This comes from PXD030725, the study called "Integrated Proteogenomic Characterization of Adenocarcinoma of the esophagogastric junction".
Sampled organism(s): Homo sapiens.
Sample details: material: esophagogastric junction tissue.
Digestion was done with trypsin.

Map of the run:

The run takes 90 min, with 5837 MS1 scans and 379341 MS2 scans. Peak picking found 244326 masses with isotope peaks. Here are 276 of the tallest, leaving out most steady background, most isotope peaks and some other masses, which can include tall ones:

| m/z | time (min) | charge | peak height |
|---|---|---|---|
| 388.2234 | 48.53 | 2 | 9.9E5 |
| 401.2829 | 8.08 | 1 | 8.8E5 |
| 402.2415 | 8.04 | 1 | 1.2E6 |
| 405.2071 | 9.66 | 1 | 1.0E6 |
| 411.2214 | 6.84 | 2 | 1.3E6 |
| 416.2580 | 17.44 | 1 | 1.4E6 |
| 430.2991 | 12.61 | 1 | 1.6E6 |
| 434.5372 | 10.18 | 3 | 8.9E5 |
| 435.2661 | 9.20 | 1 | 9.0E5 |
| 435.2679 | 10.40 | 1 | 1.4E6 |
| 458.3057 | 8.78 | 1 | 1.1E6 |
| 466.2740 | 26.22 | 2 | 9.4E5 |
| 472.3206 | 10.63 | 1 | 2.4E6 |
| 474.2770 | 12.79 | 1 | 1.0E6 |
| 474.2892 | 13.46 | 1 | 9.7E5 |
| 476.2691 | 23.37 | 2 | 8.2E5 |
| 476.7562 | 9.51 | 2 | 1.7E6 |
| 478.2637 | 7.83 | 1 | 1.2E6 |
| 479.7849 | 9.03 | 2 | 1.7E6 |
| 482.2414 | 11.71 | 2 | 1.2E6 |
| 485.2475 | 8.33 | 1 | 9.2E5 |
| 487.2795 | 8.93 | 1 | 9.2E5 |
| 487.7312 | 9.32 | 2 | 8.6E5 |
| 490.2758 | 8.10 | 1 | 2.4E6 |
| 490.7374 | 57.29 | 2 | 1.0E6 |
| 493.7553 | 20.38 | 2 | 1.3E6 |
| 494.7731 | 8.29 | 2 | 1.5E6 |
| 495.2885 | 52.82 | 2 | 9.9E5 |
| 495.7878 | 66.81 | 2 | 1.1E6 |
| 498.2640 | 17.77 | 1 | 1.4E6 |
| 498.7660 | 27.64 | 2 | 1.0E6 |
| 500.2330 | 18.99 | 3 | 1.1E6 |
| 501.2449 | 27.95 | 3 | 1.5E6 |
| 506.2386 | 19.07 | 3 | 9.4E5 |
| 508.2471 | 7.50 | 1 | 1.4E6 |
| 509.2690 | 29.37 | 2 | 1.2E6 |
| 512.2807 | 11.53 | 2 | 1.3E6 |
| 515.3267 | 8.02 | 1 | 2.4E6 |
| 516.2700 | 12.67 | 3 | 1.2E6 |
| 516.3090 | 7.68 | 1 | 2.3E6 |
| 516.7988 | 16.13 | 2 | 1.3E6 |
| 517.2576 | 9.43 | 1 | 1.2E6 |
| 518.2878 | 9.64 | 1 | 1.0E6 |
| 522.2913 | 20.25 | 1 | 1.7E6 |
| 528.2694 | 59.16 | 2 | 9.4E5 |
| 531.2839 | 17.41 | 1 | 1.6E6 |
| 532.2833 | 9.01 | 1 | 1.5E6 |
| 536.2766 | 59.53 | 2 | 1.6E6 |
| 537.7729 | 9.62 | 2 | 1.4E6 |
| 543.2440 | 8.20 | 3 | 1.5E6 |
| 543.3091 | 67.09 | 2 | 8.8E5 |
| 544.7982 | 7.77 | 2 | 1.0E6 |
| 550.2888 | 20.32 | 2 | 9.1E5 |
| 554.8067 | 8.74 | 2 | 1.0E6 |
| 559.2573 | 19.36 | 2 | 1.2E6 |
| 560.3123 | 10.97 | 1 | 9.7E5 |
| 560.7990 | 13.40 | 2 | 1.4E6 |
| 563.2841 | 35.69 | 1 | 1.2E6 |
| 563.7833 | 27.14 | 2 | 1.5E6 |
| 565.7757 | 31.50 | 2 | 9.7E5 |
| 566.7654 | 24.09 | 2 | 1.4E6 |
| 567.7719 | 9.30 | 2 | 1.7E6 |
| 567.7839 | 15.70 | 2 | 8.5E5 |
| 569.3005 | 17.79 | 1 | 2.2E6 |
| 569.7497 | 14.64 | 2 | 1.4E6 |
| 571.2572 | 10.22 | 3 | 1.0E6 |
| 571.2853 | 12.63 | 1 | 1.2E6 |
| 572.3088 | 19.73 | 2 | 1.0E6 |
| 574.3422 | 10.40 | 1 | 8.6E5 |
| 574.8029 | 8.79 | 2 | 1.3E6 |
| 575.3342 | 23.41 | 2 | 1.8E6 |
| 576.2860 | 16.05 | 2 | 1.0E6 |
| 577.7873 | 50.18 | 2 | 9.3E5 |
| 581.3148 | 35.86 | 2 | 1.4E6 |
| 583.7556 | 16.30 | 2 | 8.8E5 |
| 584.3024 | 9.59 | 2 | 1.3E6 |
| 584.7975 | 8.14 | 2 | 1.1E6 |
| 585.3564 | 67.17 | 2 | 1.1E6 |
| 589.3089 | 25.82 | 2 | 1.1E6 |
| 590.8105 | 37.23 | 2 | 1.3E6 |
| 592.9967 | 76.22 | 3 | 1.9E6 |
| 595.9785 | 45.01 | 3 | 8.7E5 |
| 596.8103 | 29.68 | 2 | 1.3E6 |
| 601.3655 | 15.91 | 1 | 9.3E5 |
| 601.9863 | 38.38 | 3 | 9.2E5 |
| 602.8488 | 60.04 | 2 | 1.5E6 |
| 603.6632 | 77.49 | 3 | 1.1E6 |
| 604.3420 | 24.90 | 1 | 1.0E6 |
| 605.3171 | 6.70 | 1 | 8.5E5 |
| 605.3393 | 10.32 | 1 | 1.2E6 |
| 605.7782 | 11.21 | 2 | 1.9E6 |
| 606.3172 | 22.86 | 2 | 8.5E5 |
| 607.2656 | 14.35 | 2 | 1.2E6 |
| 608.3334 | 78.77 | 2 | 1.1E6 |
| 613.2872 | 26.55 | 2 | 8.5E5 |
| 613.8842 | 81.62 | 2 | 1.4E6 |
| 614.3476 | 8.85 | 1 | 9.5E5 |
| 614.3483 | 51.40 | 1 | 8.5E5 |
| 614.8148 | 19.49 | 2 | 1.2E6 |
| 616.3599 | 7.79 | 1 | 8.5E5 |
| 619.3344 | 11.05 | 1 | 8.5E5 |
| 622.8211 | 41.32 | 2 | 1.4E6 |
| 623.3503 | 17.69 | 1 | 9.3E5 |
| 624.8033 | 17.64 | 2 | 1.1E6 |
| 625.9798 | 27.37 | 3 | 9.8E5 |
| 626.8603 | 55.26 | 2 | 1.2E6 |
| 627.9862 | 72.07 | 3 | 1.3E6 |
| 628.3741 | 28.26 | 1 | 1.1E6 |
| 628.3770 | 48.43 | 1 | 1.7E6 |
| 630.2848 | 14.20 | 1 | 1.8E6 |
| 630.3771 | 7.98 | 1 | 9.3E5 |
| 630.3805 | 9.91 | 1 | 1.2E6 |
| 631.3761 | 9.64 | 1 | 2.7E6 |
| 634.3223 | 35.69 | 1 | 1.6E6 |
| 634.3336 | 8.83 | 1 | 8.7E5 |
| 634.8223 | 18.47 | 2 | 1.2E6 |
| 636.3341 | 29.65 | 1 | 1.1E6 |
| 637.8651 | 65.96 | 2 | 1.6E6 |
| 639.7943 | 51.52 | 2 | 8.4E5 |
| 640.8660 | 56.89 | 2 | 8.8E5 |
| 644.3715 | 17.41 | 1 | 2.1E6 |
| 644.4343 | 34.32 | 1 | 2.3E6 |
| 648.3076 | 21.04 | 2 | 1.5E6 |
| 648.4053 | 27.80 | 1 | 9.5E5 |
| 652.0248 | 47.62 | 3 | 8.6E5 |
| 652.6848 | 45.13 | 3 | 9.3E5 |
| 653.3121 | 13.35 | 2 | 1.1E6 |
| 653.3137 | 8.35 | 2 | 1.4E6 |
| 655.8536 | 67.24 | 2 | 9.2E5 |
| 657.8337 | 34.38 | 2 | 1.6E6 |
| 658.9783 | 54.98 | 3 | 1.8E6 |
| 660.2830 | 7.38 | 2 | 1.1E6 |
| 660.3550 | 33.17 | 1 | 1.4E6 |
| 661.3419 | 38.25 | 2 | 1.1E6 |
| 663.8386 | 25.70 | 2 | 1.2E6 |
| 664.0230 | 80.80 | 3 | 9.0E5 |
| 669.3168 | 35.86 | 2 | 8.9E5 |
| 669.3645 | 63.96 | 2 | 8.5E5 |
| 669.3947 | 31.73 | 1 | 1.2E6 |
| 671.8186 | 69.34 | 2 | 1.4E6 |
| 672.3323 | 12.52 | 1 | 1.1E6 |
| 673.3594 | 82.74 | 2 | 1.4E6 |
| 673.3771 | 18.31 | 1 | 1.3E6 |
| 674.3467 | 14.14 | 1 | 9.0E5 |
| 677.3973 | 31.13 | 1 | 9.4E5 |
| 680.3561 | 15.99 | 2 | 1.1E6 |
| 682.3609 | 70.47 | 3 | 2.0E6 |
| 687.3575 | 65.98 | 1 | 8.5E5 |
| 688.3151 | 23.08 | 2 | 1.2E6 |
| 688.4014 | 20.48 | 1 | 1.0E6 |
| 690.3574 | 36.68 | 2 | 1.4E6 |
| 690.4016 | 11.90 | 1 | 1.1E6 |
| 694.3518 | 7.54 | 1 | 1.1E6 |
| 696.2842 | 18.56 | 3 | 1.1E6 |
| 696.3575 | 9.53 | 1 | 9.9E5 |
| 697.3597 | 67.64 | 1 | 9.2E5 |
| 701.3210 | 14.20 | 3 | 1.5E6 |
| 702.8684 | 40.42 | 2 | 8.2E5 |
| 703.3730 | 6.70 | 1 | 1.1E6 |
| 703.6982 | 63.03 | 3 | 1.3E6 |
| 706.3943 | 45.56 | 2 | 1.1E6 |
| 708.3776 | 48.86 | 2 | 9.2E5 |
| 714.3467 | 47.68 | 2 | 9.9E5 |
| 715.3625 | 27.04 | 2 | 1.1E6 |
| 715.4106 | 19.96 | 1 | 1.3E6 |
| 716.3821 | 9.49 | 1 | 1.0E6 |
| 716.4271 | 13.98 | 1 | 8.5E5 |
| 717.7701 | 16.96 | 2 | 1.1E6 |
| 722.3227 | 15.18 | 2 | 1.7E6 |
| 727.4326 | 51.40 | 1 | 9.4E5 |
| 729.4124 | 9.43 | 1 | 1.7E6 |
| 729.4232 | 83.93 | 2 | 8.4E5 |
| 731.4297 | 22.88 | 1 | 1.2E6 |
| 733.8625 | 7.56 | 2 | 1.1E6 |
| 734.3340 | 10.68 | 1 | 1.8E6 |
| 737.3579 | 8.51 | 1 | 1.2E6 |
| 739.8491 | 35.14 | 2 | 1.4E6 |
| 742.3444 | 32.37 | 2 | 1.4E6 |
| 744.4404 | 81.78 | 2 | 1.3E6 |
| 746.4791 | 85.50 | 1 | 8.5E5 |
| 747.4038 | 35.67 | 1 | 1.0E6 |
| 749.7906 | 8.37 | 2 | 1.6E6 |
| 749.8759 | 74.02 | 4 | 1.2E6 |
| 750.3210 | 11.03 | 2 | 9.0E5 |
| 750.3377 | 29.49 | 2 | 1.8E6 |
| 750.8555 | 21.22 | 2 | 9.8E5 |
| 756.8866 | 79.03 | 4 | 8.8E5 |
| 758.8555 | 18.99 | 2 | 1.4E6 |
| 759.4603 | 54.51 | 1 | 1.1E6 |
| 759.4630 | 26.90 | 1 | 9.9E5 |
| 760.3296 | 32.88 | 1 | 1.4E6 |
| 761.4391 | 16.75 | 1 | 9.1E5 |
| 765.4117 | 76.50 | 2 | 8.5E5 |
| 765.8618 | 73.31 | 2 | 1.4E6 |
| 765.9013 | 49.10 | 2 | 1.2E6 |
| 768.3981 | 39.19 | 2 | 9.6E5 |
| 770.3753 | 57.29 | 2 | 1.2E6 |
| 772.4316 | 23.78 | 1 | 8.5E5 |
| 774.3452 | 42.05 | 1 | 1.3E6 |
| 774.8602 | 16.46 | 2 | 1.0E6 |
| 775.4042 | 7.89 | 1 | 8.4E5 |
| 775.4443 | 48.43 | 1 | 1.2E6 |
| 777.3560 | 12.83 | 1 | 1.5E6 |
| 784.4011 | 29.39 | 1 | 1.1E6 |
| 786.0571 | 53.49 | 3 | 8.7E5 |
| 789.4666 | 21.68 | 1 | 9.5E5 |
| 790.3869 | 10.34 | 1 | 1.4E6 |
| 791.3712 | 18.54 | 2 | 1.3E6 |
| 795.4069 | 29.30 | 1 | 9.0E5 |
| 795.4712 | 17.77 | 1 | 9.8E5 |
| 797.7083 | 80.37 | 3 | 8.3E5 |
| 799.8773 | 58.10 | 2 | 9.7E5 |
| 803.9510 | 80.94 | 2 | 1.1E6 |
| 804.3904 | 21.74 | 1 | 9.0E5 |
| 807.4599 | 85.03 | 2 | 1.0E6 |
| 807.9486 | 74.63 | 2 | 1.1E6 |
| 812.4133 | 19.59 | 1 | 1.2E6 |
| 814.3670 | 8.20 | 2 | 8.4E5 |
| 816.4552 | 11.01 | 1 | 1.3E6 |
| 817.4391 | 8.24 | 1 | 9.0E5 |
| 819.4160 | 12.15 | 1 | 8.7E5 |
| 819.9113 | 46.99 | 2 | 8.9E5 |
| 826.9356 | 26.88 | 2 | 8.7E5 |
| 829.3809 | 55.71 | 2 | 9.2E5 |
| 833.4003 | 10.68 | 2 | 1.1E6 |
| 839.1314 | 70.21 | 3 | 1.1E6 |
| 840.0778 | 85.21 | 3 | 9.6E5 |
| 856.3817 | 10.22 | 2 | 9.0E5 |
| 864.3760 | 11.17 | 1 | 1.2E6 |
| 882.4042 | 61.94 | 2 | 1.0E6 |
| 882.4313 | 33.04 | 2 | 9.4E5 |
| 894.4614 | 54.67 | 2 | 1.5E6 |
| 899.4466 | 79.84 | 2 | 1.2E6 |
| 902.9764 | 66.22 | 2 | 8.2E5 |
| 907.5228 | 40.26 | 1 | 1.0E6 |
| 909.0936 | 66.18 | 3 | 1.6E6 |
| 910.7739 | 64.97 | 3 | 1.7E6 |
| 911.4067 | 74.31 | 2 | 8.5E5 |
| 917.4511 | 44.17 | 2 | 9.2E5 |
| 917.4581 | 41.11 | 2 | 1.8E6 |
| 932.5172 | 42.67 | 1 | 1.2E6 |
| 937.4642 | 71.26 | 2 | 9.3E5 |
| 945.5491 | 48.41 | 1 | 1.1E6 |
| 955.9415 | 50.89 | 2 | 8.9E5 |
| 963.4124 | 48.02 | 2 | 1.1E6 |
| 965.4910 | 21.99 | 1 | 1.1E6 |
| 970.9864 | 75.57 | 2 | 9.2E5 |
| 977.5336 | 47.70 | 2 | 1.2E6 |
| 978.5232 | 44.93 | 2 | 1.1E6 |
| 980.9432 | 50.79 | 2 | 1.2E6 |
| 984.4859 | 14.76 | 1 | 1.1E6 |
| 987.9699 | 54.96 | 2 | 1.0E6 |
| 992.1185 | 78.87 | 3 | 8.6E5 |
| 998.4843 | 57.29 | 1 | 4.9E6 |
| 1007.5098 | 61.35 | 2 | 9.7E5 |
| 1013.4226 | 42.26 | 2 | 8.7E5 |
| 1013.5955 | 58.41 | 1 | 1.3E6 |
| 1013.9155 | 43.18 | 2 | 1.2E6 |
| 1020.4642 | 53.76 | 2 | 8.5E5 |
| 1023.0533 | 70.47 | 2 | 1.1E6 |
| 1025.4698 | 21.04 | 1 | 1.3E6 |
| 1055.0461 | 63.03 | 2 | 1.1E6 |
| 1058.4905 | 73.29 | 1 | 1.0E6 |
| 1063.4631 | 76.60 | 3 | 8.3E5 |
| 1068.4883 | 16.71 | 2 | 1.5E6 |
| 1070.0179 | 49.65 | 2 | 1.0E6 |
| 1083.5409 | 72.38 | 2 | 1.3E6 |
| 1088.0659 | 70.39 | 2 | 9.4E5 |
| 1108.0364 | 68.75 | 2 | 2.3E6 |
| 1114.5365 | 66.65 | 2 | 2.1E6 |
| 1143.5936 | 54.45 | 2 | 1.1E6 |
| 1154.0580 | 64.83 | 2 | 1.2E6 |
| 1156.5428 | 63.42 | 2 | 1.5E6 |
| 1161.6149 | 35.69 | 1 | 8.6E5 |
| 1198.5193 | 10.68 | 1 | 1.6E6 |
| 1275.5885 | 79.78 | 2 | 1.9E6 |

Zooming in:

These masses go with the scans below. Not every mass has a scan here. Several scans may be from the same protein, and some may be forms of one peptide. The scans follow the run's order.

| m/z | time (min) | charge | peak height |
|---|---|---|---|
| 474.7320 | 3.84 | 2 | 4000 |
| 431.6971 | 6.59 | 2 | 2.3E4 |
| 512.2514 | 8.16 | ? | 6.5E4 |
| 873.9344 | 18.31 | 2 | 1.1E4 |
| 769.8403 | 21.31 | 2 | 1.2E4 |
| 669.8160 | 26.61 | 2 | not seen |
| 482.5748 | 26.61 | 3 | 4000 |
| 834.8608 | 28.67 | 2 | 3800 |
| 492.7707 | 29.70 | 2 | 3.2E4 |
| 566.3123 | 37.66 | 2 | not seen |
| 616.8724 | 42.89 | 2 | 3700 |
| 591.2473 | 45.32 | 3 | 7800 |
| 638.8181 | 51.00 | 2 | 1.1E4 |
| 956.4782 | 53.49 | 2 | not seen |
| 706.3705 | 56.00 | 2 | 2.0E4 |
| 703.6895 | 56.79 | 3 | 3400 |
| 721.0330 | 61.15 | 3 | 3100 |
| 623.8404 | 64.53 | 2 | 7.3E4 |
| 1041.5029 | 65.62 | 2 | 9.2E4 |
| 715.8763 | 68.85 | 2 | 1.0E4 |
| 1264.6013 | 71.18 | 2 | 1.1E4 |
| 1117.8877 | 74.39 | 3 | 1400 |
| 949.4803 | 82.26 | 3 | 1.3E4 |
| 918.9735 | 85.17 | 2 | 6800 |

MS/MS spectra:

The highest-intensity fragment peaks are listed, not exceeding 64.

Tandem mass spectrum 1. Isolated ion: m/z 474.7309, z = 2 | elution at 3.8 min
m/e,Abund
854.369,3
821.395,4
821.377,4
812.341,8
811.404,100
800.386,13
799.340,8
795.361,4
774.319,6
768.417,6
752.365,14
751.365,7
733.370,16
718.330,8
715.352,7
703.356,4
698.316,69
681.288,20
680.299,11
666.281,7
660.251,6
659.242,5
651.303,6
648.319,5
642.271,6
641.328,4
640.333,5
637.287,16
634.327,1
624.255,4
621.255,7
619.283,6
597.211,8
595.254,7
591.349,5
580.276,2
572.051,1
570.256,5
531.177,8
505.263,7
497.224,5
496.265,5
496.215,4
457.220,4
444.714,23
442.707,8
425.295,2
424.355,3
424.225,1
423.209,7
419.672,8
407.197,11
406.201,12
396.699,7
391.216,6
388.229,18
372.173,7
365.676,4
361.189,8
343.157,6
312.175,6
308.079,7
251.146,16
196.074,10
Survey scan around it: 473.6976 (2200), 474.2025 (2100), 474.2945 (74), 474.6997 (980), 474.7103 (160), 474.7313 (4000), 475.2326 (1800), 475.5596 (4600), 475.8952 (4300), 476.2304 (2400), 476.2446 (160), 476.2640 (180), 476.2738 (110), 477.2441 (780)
Interpreted peaks: 251.146 b2+; 312.175 y2+; 406.201 y6++; 423.209 y3-H2O+; 570.256 y4+; 619.283 b5-H2O+; 637.287 b5+; 680.299 y5-H2O+; 681.288 y5-NH3+; 698.316 y5+; 811.404 y6+
Peptide candidates: {"HLQEEHR": "95%"}

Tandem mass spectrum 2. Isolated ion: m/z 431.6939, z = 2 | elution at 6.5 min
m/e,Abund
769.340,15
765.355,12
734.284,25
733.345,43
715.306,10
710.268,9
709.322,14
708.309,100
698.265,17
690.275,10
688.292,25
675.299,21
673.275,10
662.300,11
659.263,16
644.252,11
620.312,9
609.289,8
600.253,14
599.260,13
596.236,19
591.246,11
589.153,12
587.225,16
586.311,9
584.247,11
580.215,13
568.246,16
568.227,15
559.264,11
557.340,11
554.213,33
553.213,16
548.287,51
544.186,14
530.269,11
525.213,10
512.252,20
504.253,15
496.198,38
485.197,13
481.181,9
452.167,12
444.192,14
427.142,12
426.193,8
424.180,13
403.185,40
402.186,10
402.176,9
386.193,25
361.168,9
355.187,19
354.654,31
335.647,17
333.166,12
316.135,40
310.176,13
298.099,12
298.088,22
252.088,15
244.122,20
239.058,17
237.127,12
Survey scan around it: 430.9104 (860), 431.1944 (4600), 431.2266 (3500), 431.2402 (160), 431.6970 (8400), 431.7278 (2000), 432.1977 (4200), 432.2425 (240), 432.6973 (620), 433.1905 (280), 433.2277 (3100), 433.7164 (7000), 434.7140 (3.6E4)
Interpreted peaks: 310.176 y2+; 354.654 y5++; 402.176 internal HTY; 403.185 y6++; 452.167 b4+; 496.198 internal PC(+57.02)HT; 530.269 y4-H2O+; 548.287 y4+; 553.213 b5+; 698.265 b6-H2O+; 708.309 y5+
Peptide candidates: {"GPC(+57.02)HTYK": "98%"}

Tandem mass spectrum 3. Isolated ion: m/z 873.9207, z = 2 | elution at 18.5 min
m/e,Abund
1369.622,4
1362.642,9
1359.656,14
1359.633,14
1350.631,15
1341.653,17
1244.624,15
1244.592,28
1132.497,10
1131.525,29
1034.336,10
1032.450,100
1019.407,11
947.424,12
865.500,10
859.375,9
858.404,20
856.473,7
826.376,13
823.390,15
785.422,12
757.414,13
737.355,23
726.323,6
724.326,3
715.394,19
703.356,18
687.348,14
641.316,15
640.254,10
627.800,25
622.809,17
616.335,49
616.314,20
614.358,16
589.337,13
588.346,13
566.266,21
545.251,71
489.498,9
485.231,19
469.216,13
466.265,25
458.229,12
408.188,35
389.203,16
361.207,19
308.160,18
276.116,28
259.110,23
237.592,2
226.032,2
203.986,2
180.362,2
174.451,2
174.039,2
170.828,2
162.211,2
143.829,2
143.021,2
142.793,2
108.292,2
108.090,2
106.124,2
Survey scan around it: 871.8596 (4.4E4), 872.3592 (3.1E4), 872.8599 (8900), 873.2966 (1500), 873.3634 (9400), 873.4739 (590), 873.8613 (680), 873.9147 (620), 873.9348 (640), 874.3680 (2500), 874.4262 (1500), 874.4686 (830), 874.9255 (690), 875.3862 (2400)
Interpreted peaks: 276.116 b3+; 361.207 a4+; 389.203 b4+; 408.188 y3+; 485.231 b5-H2O+; 545.251 y4+; 566.266 y10++; 616.335 b6+; 622.809 y11++; 715.394 b7+; 726.323 y6-H2O+; 823.390 y15++; 858.404 y7+; 1032.450 y9+; 1131.525 y10+; 1244.592 y11+
Peptide candidates: {"TSSINLVSSNAQHTC(+57.02)K": "99%"}

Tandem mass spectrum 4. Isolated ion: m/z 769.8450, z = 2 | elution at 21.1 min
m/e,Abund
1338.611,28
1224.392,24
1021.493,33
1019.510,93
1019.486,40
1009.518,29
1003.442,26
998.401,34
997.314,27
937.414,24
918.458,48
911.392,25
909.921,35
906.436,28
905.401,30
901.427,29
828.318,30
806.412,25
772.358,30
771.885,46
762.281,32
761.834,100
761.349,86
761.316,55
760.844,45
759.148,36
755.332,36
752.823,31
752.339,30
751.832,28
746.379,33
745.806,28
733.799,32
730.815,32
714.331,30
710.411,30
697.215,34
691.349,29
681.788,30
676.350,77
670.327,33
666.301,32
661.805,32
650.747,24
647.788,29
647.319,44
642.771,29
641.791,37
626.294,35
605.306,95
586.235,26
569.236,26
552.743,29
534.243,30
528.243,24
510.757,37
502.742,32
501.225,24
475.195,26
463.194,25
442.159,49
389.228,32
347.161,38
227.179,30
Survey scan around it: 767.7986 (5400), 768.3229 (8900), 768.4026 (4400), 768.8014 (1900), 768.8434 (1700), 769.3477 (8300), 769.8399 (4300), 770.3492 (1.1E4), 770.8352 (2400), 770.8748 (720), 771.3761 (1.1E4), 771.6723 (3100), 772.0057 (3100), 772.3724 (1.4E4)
Interpreted peaks: 475.195 internal MTNQ; 605.306 y5+; 626.294 y11++; 676.350 y6+; 760.844 parent-H2O++; 761.349 parent-NH3++; 901.427 y8-NH3+; 918.458 y8+; 1019.510 y9+; 1338.611 y12+
Peptide candidates: {"EASTMTNQAESEIK": "90%"}

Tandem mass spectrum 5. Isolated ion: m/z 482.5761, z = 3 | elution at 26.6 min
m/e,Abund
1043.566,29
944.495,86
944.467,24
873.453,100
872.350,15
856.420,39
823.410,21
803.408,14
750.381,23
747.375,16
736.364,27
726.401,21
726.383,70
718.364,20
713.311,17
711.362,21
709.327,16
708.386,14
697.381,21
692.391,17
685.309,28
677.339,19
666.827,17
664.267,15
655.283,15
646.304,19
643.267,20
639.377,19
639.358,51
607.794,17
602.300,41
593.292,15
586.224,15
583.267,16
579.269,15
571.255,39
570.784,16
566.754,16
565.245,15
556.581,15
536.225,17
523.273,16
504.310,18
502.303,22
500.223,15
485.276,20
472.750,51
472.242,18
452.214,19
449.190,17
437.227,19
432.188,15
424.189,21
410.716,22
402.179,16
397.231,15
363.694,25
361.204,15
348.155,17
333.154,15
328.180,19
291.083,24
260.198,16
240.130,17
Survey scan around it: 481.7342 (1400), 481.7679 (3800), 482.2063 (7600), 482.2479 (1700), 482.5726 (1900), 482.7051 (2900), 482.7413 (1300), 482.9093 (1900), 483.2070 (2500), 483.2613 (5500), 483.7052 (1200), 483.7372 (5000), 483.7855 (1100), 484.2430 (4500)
Interpreted peaks: 260.198 y2+; 363.694 y6++; 437.227 y7++; 472.750 y8++; 485.276 y4-NH3+; 500.223 internal FSHQ; 502.303 y4+; 593.292 y10-H2O++; 602.300 y10++; 639.358 y5+; 666.827 y11++; 708.386 y6-H2O+; 726.383 y6+; 856.420 y7-NH3+; 873.453 y7+; 944.495 y8+; 1043.566 y9+
Peptide candidates: {"LEC(+57.02)VAFSHQNLK": "99%"}

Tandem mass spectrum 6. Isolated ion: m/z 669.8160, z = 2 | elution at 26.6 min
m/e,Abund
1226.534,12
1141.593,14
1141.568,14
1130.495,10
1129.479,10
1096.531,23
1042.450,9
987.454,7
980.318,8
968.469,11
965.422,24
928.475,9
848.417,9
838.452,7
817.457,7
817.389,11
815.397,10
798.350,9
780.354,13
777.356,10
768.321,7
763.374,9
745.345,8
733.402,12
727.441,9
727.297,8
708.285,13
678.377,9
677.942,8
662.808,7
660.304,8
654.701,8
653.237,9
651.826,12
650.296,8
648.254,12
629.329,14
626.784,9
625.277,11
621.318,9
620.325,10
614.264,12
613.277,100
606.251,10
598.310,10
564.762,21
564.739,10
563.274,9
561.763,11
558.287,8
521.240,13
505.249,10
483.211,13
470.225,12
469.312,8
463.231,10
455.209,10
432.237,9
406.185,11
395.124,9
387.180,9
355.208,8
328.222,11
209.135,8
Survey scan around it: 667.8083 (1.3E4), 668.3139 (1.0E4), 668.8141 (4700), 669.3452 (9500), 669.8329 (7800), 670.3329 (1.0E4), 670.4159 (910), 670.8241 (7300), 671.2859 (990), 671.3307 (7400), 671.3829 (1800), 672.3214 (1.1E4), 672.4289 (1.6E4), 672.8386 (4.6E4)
Interpreted peaks: 406.185 y3+; 483.211 y8++; 564.739 y9++; 613.277 y10++; 620.325 y5+; 780.354 y6+; 965.422 y8+; 987.454 b9-NH3+
Peptide candidates: {"IPYGQC(+57.02)TIAC(+57.02)R": "99%"}

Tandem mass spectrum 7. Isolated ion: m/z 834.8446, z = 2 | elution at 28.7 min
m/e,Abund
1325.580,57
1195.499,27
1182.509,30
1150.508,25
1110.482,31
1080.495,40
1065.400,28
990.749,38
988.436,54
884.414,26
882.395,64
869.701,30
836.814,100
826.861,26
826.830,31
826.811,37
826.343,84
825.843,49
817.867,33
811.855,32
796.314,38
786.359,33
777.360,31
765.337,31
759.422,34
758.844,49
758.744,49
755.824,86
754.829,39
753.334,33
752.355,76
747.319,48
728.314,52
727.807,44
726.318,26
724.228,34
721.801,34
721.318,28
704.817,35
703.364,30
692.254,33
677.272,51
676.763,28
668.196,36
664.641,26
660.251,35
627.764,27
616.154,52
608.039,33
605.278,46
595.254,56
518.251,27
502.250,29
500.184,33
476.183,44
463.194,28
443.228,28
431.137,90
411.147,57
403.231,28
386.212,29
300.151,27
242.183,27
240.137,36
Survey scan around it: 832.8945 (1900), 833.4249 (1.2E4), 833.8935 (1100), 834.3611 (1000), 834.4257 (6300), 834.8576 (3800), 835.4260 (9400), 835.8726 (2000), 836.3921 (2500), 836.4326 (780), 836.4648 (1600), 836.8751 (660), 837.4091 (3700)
Interpreted peaks: 403.231 y3+; 431.137 internal N(+0.98)AED; 518.251 y4+; 605.278 y5+; 660.251 b7+; 747.319 y13-NH3++; 752.355 y6+; 755.824 y13++; 825.843 parent-H2O++; 826.343 parent-NH3++; 1080.495 y9+; 1195.499 y10+
Peptide candidates: {"SAN(+0.98)AEDAQEFSDVER": "90%"}

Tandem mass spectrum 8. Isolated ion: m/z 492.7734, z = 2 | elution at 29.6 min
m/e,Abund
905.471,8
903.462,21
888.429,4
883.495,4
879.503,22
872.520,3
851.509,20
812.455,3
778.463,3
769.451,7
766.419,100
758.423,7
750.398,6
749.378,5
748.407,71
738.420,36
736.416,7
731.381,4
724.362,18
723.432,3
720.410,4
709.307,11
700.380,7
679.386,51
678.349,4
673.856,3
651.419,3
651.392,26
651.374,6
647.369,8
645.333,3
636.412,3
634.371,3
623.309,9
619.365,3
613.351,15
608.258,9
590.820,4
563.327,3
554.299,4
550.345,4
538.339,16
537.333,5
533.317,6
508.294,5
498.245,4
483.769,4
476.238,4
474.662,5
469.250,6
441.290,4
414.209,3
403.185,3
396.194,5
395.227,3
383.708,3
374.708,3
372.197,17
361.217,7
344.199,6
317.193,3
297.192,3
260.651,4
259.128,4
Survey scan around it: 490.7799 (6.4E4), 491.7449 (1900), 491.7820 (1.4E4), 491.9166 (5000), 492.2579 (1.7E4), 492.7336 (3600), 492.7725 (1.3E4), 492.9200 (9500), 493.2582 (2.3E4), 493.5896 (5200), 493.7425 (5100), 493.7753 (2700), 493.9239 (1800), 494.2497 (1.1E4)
Interpreted peaks: 344.199 a3+; 372.197 b3+; 374.708 b7-H2O++; 383.708 b7++; 395.227 internal PPLS; 469.250 b4+; 483.769 parent-H2O++; 613.351 y6+; 651.392 a6+; 679.386 b6+; 738.420 a7+; 748.407 b7-H2O+; 766.419 b7+; 769.451 y7+; 851.509 a8+; 879.503 b8+; 883.495 y8+
Peptide candidates: {"TNRPPLSLS": "99%"}

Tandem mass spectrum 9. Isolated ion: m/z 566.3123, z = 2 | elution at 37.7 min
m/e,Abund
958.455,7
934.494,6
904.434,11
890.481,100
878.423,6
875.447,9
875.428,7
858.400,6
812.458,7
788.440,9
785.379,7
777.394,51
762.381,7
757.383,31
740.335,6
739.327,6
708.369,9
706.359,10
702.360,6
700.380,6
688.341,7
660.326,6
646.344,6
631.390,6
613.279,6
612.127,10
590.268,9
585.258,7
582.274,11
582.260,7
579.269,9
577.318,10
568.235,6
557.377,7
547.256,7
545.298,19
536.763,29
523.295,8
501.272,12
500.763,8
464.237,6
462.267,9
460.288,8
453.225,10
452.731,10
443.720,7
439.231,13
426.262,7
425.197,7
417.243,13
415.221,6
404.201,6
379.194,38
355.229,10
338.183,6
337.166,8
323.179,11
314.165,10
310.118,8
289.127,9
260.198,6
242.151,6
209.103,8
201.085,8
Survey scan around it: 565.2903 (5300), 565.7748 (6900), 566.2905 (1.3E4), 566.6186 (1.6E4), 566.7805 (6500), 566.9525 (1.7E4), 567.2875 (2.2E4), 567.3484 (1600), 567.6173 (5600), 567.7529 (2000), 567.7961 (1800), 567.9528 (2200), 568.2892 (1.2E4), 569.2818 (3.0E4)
Interpreted peaks: 242.151 b2+; 355.229 b3+; 415.221 internal AEIT; 464.237 y4+; 500.763 y9-H2O++; 577.318 y5+; 688.341 y6-H2O+; 706.359 y6+; 777.394 y7+; 890.481 y8+
Peptide candidates: {"IQLAEITSEK": "99%"}

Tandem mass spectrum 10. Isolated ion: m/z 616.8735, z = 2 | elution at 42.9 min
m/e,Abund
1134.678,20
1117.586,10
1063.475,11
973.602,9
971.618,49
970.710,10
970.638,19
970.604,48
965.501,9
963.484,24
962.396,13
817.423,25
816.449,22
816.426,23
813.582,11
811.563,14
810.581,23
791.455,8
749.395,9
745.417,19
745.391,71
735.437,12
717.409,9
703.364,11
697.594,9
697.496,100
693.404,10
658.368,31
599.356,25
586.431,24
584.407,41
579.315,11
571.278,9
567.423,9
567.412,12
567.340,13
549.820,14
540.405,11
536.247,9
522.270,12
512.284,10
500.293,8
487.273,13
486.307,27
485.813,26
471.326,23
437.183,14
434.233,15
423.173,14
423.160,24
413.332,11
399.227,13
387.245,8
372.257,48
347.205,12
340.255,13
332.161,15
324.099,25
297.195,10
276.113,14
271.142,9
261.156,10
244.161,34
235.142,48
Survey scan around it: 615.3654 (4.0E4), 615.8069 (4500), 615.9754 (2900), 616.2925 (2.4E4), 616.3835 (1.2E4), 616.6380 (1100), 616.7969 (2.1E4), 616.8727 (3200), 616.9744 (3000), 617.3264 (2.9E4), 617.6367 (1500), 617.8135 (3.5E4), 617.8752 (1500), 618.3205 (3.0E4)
Interpreted peaks: 235.142 a2+; 244.161 y2+; 340.255 internal IIL; 372.257 y3+; 423.173 b3+; 437.183 internal YC(+57.02)I; 471.326 y4+; 485.813 y8++; 536.247 b4+; 567.340 y9++; 584.407 y5+; 697.496 y6+; 810.581 y7+; 970.604 y8+
Peptide candidates: {"VYC(+57.02)IILVKPK": "99%"}

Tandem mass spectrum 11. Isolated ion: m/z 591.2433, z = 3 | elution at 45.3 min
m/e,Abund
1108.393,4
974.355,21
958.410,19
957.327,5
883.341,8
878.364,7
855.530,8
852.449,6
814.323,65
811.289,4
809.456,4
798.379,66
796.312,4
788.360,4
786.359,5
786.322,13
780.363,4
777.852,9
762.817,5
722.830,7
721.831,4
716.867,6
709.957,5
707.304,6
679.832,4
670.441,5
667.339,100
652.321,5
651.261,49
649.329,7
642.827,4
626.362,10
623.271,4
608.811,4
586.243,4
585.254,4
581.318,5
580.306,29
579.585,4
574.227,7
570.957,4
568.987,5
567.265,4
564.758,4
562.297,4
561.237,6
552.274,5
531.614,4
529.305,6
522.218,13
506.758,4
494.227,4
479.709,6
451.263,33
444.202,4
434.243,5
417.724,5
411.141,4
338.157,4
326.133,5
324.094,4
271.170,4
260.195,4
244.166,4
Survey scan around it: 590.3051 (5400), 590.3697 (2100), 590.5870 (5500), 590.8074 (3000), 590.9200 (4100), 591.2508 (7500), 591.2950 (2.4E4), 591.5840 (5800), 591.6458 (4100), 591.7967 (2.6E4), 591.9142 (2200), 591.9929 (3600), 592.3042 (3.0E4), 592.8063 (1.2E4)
Interpreted peaks: 326.133 b5++; 434.243 y3-NH3+; 451.263 y3+; 479.709 y7++; 494.227 a4+; 522.218 b4+; 561.237 y8++; 562.297 y4-H2O+; 580.306 y4+; 649.329 y5-H2O+; 651.261 b5+; 667.339 y5+; 780.363 y6-H2O+; 796.312 b6-H2O+; 798.379 y6+; 814.323 b6+; 957.327 b7-NH3+; 958.410 y7+; 974.355 b7+
Peptide candidates: {"KDDYEYC(+57.02)MSEYLR": "99%"}

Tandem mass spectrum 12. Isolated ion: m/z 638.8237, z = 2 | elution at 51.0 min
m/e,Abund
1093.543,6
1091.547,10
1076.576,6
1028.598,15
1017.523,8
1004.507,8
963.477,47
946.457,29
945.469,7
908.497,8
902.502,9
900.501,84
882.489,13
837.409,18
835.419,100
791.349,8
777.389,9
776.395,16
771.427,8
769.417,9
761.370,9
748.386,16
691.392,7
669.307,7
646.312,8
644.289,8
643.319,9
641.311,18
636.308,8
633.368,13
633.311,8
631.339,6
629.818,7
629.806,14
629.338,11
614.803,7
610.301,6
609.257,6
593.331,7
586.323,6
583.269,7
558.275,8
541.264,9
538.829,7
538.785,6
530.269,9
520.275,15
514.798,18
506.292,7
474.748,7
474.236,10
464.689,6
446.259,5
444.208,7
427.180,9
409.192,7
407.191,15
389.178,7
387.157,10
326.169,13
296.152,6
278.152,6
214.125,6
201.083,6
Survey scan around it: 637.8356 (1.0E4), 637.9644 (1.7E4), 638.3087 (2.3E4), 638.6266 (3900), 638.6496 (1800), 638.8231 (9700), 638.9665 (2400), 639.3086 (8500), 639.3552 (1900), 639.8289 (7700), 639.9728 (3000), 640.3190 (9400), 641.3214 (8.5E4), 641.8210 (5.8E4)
Interpreted peaks: 201.083 b2+; 278.152 y2+; 389.178 y3-H2O+; 407.191 y3+; 444.208 internal LQSD; 520.275 y4+; 530.269 y9-NH3++; 538.785 y9++; 629.818 parent-H2O++; 633.368 y5+; 644.289 b6+; 748.386 y6+; 835.419 y7+; 945.469 y8-H2O+; 946.457 y8-NH3+; 963.477 y8+; 1076.576 y9+
Peptide candidates: {"EALQSDLLEMK": "99%"}

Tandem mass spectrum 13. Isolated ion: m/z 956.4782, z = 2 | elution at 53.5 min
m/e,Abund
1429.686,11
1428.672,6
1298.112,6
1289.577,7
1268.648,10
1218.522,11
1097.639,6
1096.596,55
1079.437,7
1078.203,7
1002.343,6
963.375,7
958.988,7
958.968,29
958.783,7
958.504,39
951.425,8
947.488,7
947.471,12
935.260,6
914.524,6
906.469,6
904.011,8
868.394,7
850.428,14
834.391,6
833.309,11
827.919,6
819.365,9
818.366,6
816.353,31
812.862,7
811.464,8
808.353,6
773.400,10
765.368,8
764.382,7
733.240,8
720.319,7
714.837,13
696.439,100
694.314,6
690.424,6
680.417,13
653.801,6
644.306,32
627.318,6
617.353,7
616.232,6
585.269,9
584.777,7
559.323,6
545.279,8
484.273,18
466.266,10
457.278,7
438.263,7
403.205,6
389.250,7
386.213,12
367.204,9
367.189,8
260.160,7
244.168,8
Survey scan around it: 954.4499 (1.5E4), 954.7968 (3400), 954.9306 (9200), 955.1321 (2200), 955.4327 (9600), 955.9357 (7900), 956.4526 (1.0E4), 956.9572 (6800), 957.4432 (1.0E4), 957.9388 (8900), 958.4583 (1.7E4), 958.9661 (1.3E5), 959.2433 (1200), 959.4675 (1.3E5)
Interpreted peaks: 389.250 y3+; 466.266 b5-H2O+; 484.273 b5+; 644.306 b6+; 696.439 y6+; 714.837 y13++; 764.382 y14++; 811.464 y7+; 816.353 b8+; 947.471 parent-H2O++; 1096.596 y10+; 1268.648 y12+; 1428.672 y13+
Peptide candidates: {"ELAAVC(+57.02)GDPSTDPPLLTR": "90%"}

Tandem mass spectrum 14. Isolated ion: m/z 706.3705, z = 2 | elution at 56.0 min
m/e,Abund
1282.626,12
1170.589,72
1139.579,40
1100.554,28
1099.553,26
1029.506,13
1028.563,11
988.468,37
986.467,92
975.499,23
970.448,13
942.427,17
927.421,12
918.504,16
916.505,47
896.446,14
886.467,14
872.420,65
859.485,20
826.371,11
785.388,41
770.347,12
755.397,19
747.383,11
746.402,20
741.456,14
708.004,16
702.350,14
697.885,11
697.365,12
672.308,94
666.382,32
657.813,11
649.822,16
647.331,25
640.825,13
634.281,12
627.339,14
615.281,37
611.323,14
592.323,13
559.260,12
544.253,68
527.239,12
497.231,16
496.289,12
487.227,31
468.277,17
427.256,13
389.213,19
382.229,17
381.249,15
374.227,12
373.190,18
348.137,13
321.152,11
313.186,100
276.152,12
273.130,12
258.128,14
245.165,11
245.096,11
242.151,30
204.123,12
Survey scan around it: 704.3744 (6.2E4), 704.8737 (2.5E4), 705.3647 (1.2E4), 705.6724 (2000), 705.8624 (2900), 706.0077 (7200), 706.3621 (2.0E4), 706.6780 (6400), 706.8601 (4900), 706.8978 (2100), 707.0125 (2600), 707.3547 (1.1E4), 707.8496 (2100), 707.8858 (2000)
Interpreted peaks: 242.151 b2+; 313.186 b3+; 487.227 y4+; 544.253 y5+; 615.281 y6+; 627.339 b6+; 640.825 y13-H2O++; 649.822 y13++; 672.308 y7+; 697.365 parent-H2O++; 785.388 y8+; 872.420 y9+; 986.467 y10+; 1099.553 y11+; 1100.554 y11+ iso1; 1170.589 y12+
Peptide candidates: {"IQALNSLGAGPFSH": "99%"}

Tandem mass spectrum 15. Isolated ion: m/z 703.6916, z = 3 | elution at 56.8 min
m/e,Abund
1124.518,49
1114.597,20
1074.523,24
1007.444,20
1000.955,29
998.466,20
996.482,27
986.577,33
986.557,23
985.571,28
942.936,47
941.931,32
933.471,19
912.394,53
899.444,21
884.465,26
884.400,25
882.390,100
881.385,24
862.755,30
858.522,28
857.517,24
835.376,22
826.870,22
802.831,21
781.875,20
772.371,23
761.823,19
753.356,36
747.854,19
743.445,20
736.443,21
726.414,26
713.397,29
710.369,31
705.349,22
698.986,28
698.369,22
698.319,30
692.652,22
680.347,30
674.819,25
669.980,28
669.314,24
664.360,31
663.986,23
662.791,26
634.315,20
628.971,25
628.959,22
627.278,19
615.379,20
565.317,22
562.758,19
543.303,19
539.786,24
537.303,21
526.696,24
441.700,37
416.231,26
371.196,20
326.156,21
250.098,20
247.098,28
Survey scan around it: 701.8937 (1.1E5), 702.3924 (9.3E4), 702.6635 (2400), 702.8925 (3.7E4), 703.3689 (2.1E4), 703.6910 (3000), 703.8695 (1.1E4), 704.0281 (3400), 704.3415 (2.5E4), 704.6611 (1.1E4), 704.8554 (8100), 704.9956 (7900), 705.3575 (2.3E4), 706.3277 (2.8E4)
Interpreted peaks: 441.700 b8++; 562.758 b10++; 615.379 y5+; 627.278 b11++; 674.819 b12-H2O++; 726.414 y6-NH3+; 743.445 y6+; 747.854 b13++; 753.356 b7+; 882.390 b8+; 985.571 y8+; 986.577 y8+ iso1; 1114.597 y9+; 1124.518 b10+
Peptide candidates: {"EHATTVNELEELQVQLQK": "90%"}

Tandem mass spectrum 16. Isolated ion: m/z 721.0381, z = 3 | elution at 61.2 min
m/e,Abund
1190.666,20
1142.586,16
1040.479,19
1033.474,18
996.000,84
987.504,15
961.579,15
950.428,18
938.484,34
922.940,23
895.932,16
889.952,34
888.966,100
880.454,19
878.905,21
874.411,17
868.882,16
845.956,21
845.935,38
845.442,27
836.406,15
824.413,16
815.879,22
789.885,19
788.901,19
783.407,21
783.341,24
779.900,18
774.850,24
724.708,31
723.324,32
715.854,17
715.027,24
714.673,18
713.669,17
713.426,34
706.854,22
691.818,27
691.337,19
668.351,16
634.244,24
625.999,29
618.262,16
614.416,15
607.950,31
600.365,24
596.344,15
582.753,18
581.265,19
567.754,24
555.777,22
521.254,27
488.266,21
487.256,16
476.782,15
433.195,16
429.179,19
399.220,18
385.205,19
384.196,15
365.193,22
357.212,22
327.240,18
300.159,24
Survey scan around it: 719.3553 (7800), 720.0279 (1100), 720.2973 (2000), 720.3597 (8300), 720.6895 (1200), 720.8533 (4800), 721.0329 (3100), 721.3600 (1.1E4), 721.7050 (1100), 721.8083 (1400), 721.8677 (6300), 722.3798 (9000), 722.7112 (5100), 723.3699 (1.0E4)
Interpreted peaks: 357.212 a4+; 385.205 b4+; 614.416 y6+; 715.027 parent-H2O+++; 715.854 y13-NH3++; 779.900 y14-H2O++; 788.901 y14++; 845.442 y15++; 880.454 y16-NH3++; 888.966 y16++; 938.484 y17++; 987.504 y18-NH3++; 996.000 y18++
Peptide candidates: {"GIDVSLEEEHSVHDVAALLK": "90%"}

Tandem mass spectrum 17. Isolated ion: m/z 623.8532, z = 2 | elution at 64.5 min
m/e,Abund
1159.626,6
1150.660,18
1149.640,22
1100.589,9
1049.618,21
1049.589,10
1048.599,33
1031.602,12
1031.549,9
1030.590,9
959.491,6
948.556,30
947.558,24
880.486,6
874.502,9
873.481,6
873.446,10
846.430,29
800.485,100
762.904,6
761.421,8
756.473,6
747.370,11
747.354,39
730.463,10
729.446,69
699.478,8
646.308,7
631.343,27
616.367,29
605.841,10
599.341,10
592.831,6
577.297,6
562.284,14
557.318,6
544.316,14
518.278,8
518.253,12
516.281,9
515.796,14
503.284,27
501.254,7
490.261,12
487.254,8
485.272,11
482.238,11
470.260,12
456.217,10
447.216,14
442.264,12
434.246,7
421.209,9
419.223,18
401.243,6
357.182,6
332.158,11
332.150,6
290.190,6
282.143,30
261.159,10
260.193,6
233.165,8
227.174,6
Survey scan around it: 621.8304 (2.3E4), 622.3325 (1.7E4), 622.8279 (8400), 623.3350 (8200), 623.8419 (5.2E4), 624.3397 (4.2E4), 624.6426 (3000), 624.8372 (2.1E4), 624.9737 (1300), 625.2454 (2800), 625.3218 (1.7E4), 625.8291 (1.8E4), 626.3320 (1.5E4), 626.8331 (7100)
Interpreted peaks: 227.174 internal II; 260.193 y2+; 282.143 b3-H2O+; 421.209 internal TTFA; 447.216 b4+; 470.260 internal IIEN; 485.272 y4-H2O+; 490.261 a5+; 503.284 y4+; 515.796 y9-H2O++; 518.253 b5+; 599.341 y5-NH3+; 616.367 y5+; 631.343 b6+; 729.446 y6+; 800.485 y7+; 873.481 b8+; 947.558 y8+; 1030.590 y9-H2O+; 1031.602 y9-H2O+ iso1; 1048.599 y9+; 1100.589 b10+; 1149.640 y10+
Peptide candidates: {"PTTFAIIENLK": "99%"}

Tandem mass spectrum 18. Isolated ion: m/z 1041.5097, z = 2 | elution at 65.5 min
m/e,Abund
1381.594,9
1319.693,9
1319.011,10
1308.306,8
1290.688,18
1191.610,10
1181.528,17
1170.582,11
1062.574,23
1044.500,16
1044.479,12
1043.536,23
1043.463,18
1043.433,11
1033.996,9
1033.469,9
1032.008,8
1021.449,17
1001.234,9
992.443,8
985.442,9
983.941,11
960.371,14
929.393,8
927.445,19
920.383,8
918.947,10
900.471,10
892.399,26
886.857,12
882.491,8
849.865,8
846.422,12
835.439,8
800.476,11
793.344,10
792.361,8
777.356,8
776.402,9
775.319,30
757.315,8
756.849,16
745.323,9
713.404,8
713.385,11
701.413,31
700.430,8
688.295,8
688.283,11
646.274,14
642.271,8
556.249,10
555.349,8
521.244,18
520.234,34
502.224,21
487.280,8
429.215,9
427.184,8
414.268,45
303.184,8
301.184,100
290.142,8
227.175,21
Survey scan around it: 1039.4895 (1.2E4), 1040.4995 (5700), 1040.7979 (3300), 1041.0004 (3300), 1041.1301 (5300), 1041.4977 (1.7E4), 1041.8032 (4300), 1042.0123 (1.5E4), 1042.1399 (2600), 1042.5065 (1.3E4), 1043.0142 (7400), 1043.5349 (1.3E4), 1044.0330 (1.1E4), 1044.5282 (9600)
Interpreted peaks: 227.175 internal LL; 301.184 y3+; 414.268 y4+; 502.224 b4-H2O+; 520.234 b4+; 646.274 b6-H2O+; 701.413 y7+; 775.319 b7-H2O+; 793.344 b7+; 800.476 y8+; 892.399 b8+; 918.947 y17-NH3++; 927.445 y17++; 1021.449 b9+; 1043.536 y10-H2O+; 1381.594 b12+
Peptide candidates: {"EVYQGSEVEC(+57.02)TVSSLLPGK": "99%"}

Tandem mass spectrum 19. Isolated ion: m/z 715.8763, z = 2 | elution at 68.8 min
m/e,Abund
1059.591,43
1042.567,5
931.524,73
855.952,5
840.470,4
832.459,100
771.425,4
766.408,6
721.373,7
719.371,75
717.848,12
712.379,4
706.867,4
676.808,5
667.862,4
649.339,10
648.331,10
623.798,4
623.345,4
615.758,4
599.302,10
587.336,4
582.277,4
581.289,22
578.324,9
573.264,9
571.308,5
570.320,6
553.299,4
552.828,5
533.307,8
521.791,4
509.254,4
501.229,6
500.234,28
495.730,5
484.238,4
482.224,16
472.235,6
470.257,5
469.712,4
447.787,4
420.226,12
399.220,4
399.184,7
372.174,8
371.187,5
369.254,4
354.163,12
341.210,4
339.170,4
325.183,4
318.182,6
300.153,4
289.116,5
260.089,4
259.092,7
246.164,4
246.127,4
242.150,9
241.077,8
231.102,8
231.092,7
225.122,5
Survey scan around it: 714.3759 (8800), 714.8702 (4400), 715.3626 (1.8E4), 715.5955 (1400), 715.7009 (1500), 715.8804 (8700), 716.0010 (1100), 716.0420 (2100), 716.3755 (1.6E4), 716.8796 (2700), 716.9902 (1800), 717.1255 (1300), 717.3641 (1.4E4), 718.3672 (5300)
Interpreted peaks: 242.150 internal LQ; 259.092 b2+; 300.153 internal IAD; 354.163 b3-H2O+; 372.174 b3+; 399.220 internal VIAD; 420.226 y3+; 470.257 internal ELQV; 472.235 a4+; 482.224 b4-H2O+; 500.234 b4+; 521.791 y9-NH3++; 533.307 y4+; 571.308 a5+; 578.324 y10-NH3++; 581.289 b5-H2O+; 582.277 b5-NH3+; 599.302 b5+; 648.331 y5+; 706.867 parent-H2O++; 712.379 b6+; 719.371 y6+; 766.408 b7-NH3+; 832.459 y7+; 931.524 y8+; 1042.567 y9-NH3+; 1059.591 y9+
Peptide candidates: {"EELQVIADLC(+57.02)IK": "99%"}

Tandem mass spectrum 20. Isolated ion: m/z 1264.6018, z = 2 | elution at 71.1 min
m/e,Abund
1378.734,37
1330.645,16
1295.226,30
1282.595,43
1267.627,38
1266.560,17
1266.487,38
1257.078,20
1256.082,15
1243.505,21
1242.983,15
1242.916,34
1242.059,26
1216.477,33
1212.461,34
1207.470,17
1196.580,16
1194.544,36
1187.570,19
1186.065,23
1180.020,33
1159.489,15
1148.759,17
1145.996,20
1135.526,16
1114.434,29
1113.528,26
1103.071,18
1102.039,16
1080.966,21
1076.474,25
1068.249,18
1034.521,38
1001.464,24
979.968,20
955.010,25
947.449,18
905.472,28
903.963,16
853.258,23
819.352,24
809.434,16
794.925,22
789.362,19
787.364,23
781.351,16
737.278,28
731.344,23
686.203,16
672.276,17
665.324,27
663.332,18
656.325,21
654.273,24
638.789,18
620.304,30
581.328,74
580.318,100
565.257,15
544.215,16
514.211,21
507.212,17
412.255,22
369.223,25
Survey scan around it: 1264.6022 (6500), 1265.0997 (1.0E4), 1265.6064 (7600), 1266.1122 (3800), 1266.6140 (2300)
Interpreted peaks: 369.223 y3+; 580.318 y5+; 654.273 b7-H2O+; 672.276 b7+; 905.472 y8+; 1034.521 y9+; 1194.544 y10+; 1256.082 parent-NH3++
Peptide candidates: {"GTPSEAEIFTTLSC(+57.02)EPDIPNPPR": "90%"}

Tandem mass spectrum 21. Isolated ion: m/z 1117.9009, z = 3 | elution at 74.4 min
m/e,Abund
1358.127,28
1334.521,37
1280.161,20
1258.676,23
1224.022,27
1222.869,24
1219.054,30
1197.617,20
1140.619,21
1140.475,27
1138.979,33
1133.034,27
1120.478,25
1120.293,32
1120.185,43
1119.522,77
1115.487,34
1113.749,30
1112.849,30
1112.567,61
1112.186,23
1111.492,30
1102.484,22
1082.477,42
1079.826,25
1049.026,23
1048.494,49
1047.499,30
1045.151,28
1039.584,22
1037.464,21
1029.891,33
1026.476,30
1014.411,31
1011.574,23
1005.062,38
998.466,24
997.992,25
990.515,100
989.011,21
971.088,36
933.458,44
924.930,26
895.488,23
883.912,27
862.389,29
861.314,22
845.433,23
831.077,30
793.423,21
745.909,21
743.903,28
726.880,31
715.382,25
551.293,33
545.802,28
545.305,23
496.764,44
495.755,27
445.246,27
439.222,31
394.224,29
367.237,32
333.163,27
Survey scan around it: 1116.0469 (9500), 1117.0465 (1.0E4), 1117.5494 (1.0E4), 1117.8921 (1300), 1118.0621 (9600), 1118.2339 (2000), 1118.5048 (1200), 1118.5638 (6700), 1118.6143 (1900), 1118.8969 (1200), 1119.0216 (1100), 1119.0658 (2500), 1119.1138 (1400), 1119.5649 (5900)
Interpreted peaks: 495.755 y9++; 545.305 y10++; 545.802 y10++ iso1; 743.903 y14++; 793.423 y15++; 990.515 y9+; 1120.478 b11-H2O+
Peptide candidates: {"VYC(+57.02)ISDGGQSAVSESLLVQTPAVPPGPC(+57.02)LPPR": "60%", "M(+15.99)AEDRPQQPQLDMPLVLDQGLTRQMRLR": "5%"}

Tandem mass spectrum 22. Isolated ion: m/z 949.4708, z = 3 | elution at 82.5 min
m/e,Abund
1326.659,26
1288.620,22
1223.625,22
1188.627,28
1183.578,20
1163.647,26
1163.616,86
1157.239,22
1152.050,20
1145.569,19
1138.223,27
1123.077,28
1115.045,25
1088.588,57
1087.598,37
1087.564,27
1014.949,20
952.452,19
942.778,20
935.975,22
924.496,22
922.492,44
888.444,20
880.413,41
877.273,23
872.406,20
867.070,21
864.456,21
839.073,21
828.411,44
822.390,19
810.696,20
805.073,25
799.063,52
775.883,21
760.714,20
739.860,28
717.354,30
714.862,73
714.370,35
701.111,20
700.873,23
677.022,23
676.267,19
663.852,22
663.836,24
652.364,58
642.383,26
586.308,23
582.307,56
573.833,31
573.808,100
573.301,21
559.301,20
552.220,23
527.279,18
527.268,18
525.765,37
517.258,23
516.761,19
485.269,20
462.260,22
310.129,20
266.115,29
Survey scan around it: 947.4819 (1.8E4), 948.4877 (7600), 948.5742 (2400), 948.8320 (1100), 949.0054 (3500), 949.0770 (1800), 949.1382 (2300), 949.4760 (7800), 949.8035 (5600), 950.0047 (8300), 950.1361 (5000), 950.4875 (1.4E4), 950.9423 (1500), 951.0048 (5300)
Interpreted peaks: 516.761 b9-H2O++; 517.258 b9-NH3++; 525.765 b9++; 573.301 b10-H2O++; 582.307 b10++; 652.364 internal PLQEAL; 663.836 b11++; 714.370 b12++; 880.413 b15++; 1087.564 y10+; 1163.616 b10+; 1188.627 y11+; 1326.659 b11+
Peptide candidates: {"HLQTVQQNTIYTC(+57.02)ATPLQEALAQAF": "85%"}

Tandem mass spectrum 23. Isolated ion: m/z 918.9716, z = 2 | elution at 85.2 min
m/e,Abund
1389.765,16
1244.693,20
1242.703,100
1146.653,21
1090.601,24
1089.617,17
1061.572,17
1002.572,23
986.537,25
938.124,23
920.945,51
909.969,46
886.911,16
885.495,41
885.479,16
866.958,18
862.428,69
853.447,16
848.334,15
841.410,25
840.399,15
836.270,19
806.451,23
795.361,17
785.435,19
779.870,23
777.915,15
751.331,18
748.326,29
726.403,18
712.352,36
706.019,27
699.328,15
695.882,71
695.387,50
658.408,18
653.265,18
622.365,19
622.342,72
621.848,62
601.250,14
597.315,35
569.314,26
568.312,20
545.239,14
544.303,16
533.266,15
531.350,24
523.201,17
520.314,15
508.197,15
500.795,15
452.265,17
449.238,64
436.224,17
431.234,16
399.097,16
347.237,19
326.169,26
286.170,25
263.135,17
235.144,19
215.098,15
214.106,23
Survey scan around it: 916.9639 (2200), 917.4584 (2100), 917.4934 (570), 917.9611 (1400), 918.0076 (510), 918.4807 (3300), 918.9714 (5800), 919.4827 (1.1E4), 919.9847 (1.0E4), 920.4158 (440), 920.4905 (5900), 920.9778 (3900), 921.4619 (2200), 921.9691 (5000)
Interpreted peaks: 326.169 b3+; 531.350 y5+; 748.326 b6+; 862.428 y14++; 909.969 parent-H2O++; 1002.572 y8+; 1089.617 y9+
Peptide candidates: {"LPDVC(+57.02)YSWWVLASLK": "90%"}

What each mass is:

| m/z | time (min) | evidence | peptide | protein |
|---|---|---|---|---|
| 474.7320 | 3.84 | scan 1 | HLQEEHR | GCC2 |
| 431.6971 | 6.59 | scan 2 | GPC(+57.02)HTYK | FNDC3A |
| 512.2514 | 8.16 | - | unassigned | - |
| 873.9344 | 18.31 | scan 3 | TSSINLVSSNAQHTC(+57.02)K | GPRIN3 |
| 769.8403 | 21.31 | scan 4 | EASTMTNQAESEIK | GPRIN3 |
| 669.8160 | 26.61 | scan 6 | IPYGQC(+57.02)TIAC(+57.02)R | SPPL2A |
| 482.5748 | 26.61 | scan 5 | LEC(+57.02)VAFSHQNLK | FNDC3A |
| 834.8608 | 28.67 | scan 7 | SAN(+0.98)AEDAQEFSDVER | S100A14 |
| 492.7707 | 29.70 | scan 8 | TNRPPLSLS | RPL18 |
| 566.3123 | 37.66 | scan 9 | IQLAEITSEK | GCC2 |
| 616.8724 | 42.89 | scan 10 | VYC(+57.02)IILVKPK | C1GALT1C1 |
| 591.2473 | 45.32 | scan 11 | KDDYEYC(+57.02)MSEYLR | RABGGTB |
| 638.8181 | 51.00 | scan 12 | EALQSDLLEMK | GCC2 |
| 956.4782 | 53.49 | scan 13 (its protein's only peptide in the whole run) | ELAAVC(+57.02)GDPSTDPPLLTR | GTPBP3 (rests on one peptide) |
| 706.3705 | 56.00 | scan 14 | IQALNSLGAGPFSH | FNDC3A |
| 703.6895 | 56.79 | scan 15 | EHATTVNELEELQVQLQK | GCC2 |
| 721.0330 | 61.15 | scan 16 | GIDVSLEEEHSVHDVAALLK | ARHGAP6 |
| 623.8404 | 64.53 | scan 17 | PTTFAIIENLK | C1GALT1C1 |
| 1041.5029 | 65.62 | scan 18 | EVYQGSEVEC(+57.02)TVSSLLPGK | FNDC3A |
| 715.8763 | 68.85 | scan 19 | EELQVIADLC(+57.02)IK | KYAT3 |
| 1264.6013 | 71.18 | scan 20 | GTPSEAEIFTTLSC(+57.02)EPDIPNPPR | FNDC3A |
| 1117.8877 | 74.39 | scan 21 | VYC(+57.02)ISDGGQSAVSESLLVQTPAVPPGPC(+57.02)LPPR (uncertain) | FNDC3A, if the peptide is right |
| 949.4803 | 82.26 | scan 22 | HLQTVQQNTIYTC(+57.02)ATPLQEALAQAF | KYAT3 |
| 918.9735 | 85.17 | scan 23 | LPDVC(+57.02)YSWWVLASLK | RABGGTB |

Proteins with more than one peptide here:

- Scans 1, 9, 12 and 15: 4 peptides of GRIP and coiled-coil domain-containing protein 2 (GCC2, Q8IWJ2). These scans cover residues 855-865, 1116-1133, 1265-1274 and 1449-1455 of its 1684 residues.
- Scans 2, 5, 14, 18 and 20: 5 peptides of Fibronectin type-III domain-containing protein 3A (FNDC3A, Q9Y2H6). These scans cover residues 356-378, 711-729, 928-941, 957-968 and 1003-1009 of its 1198 residues. Scan 21 may belong here too.
- Scans 3 and 4: 2 peptides of G protein-regulated inducer of neurite outgrowth 3 (GPRIN3, Q6ZVF9). These scans cover residues 297-310 and 420-435 of its 776 residues.
- Scans 10 and 17: 2 peptides of C1GALT1-specific chaperone 1 (C1GALT1C1, Q96EU7). These scans cover residues 69-78 and 145-155 of its 318 residues.
- Scans 11 and 23: 2 peptides of Geranylgeranyl transferase type-2 subunit beta (RABGGTB, P53611). These scans cover residues 34-46 and 236-250 of its 331 residues.
- Scans 19 and 22: 2 peptides of Kynurenine--oxoglutarate transaminase 3 (KYAT3, Q6YP21). These scans cover residues 227-238 and 301-325 of its 454 residues.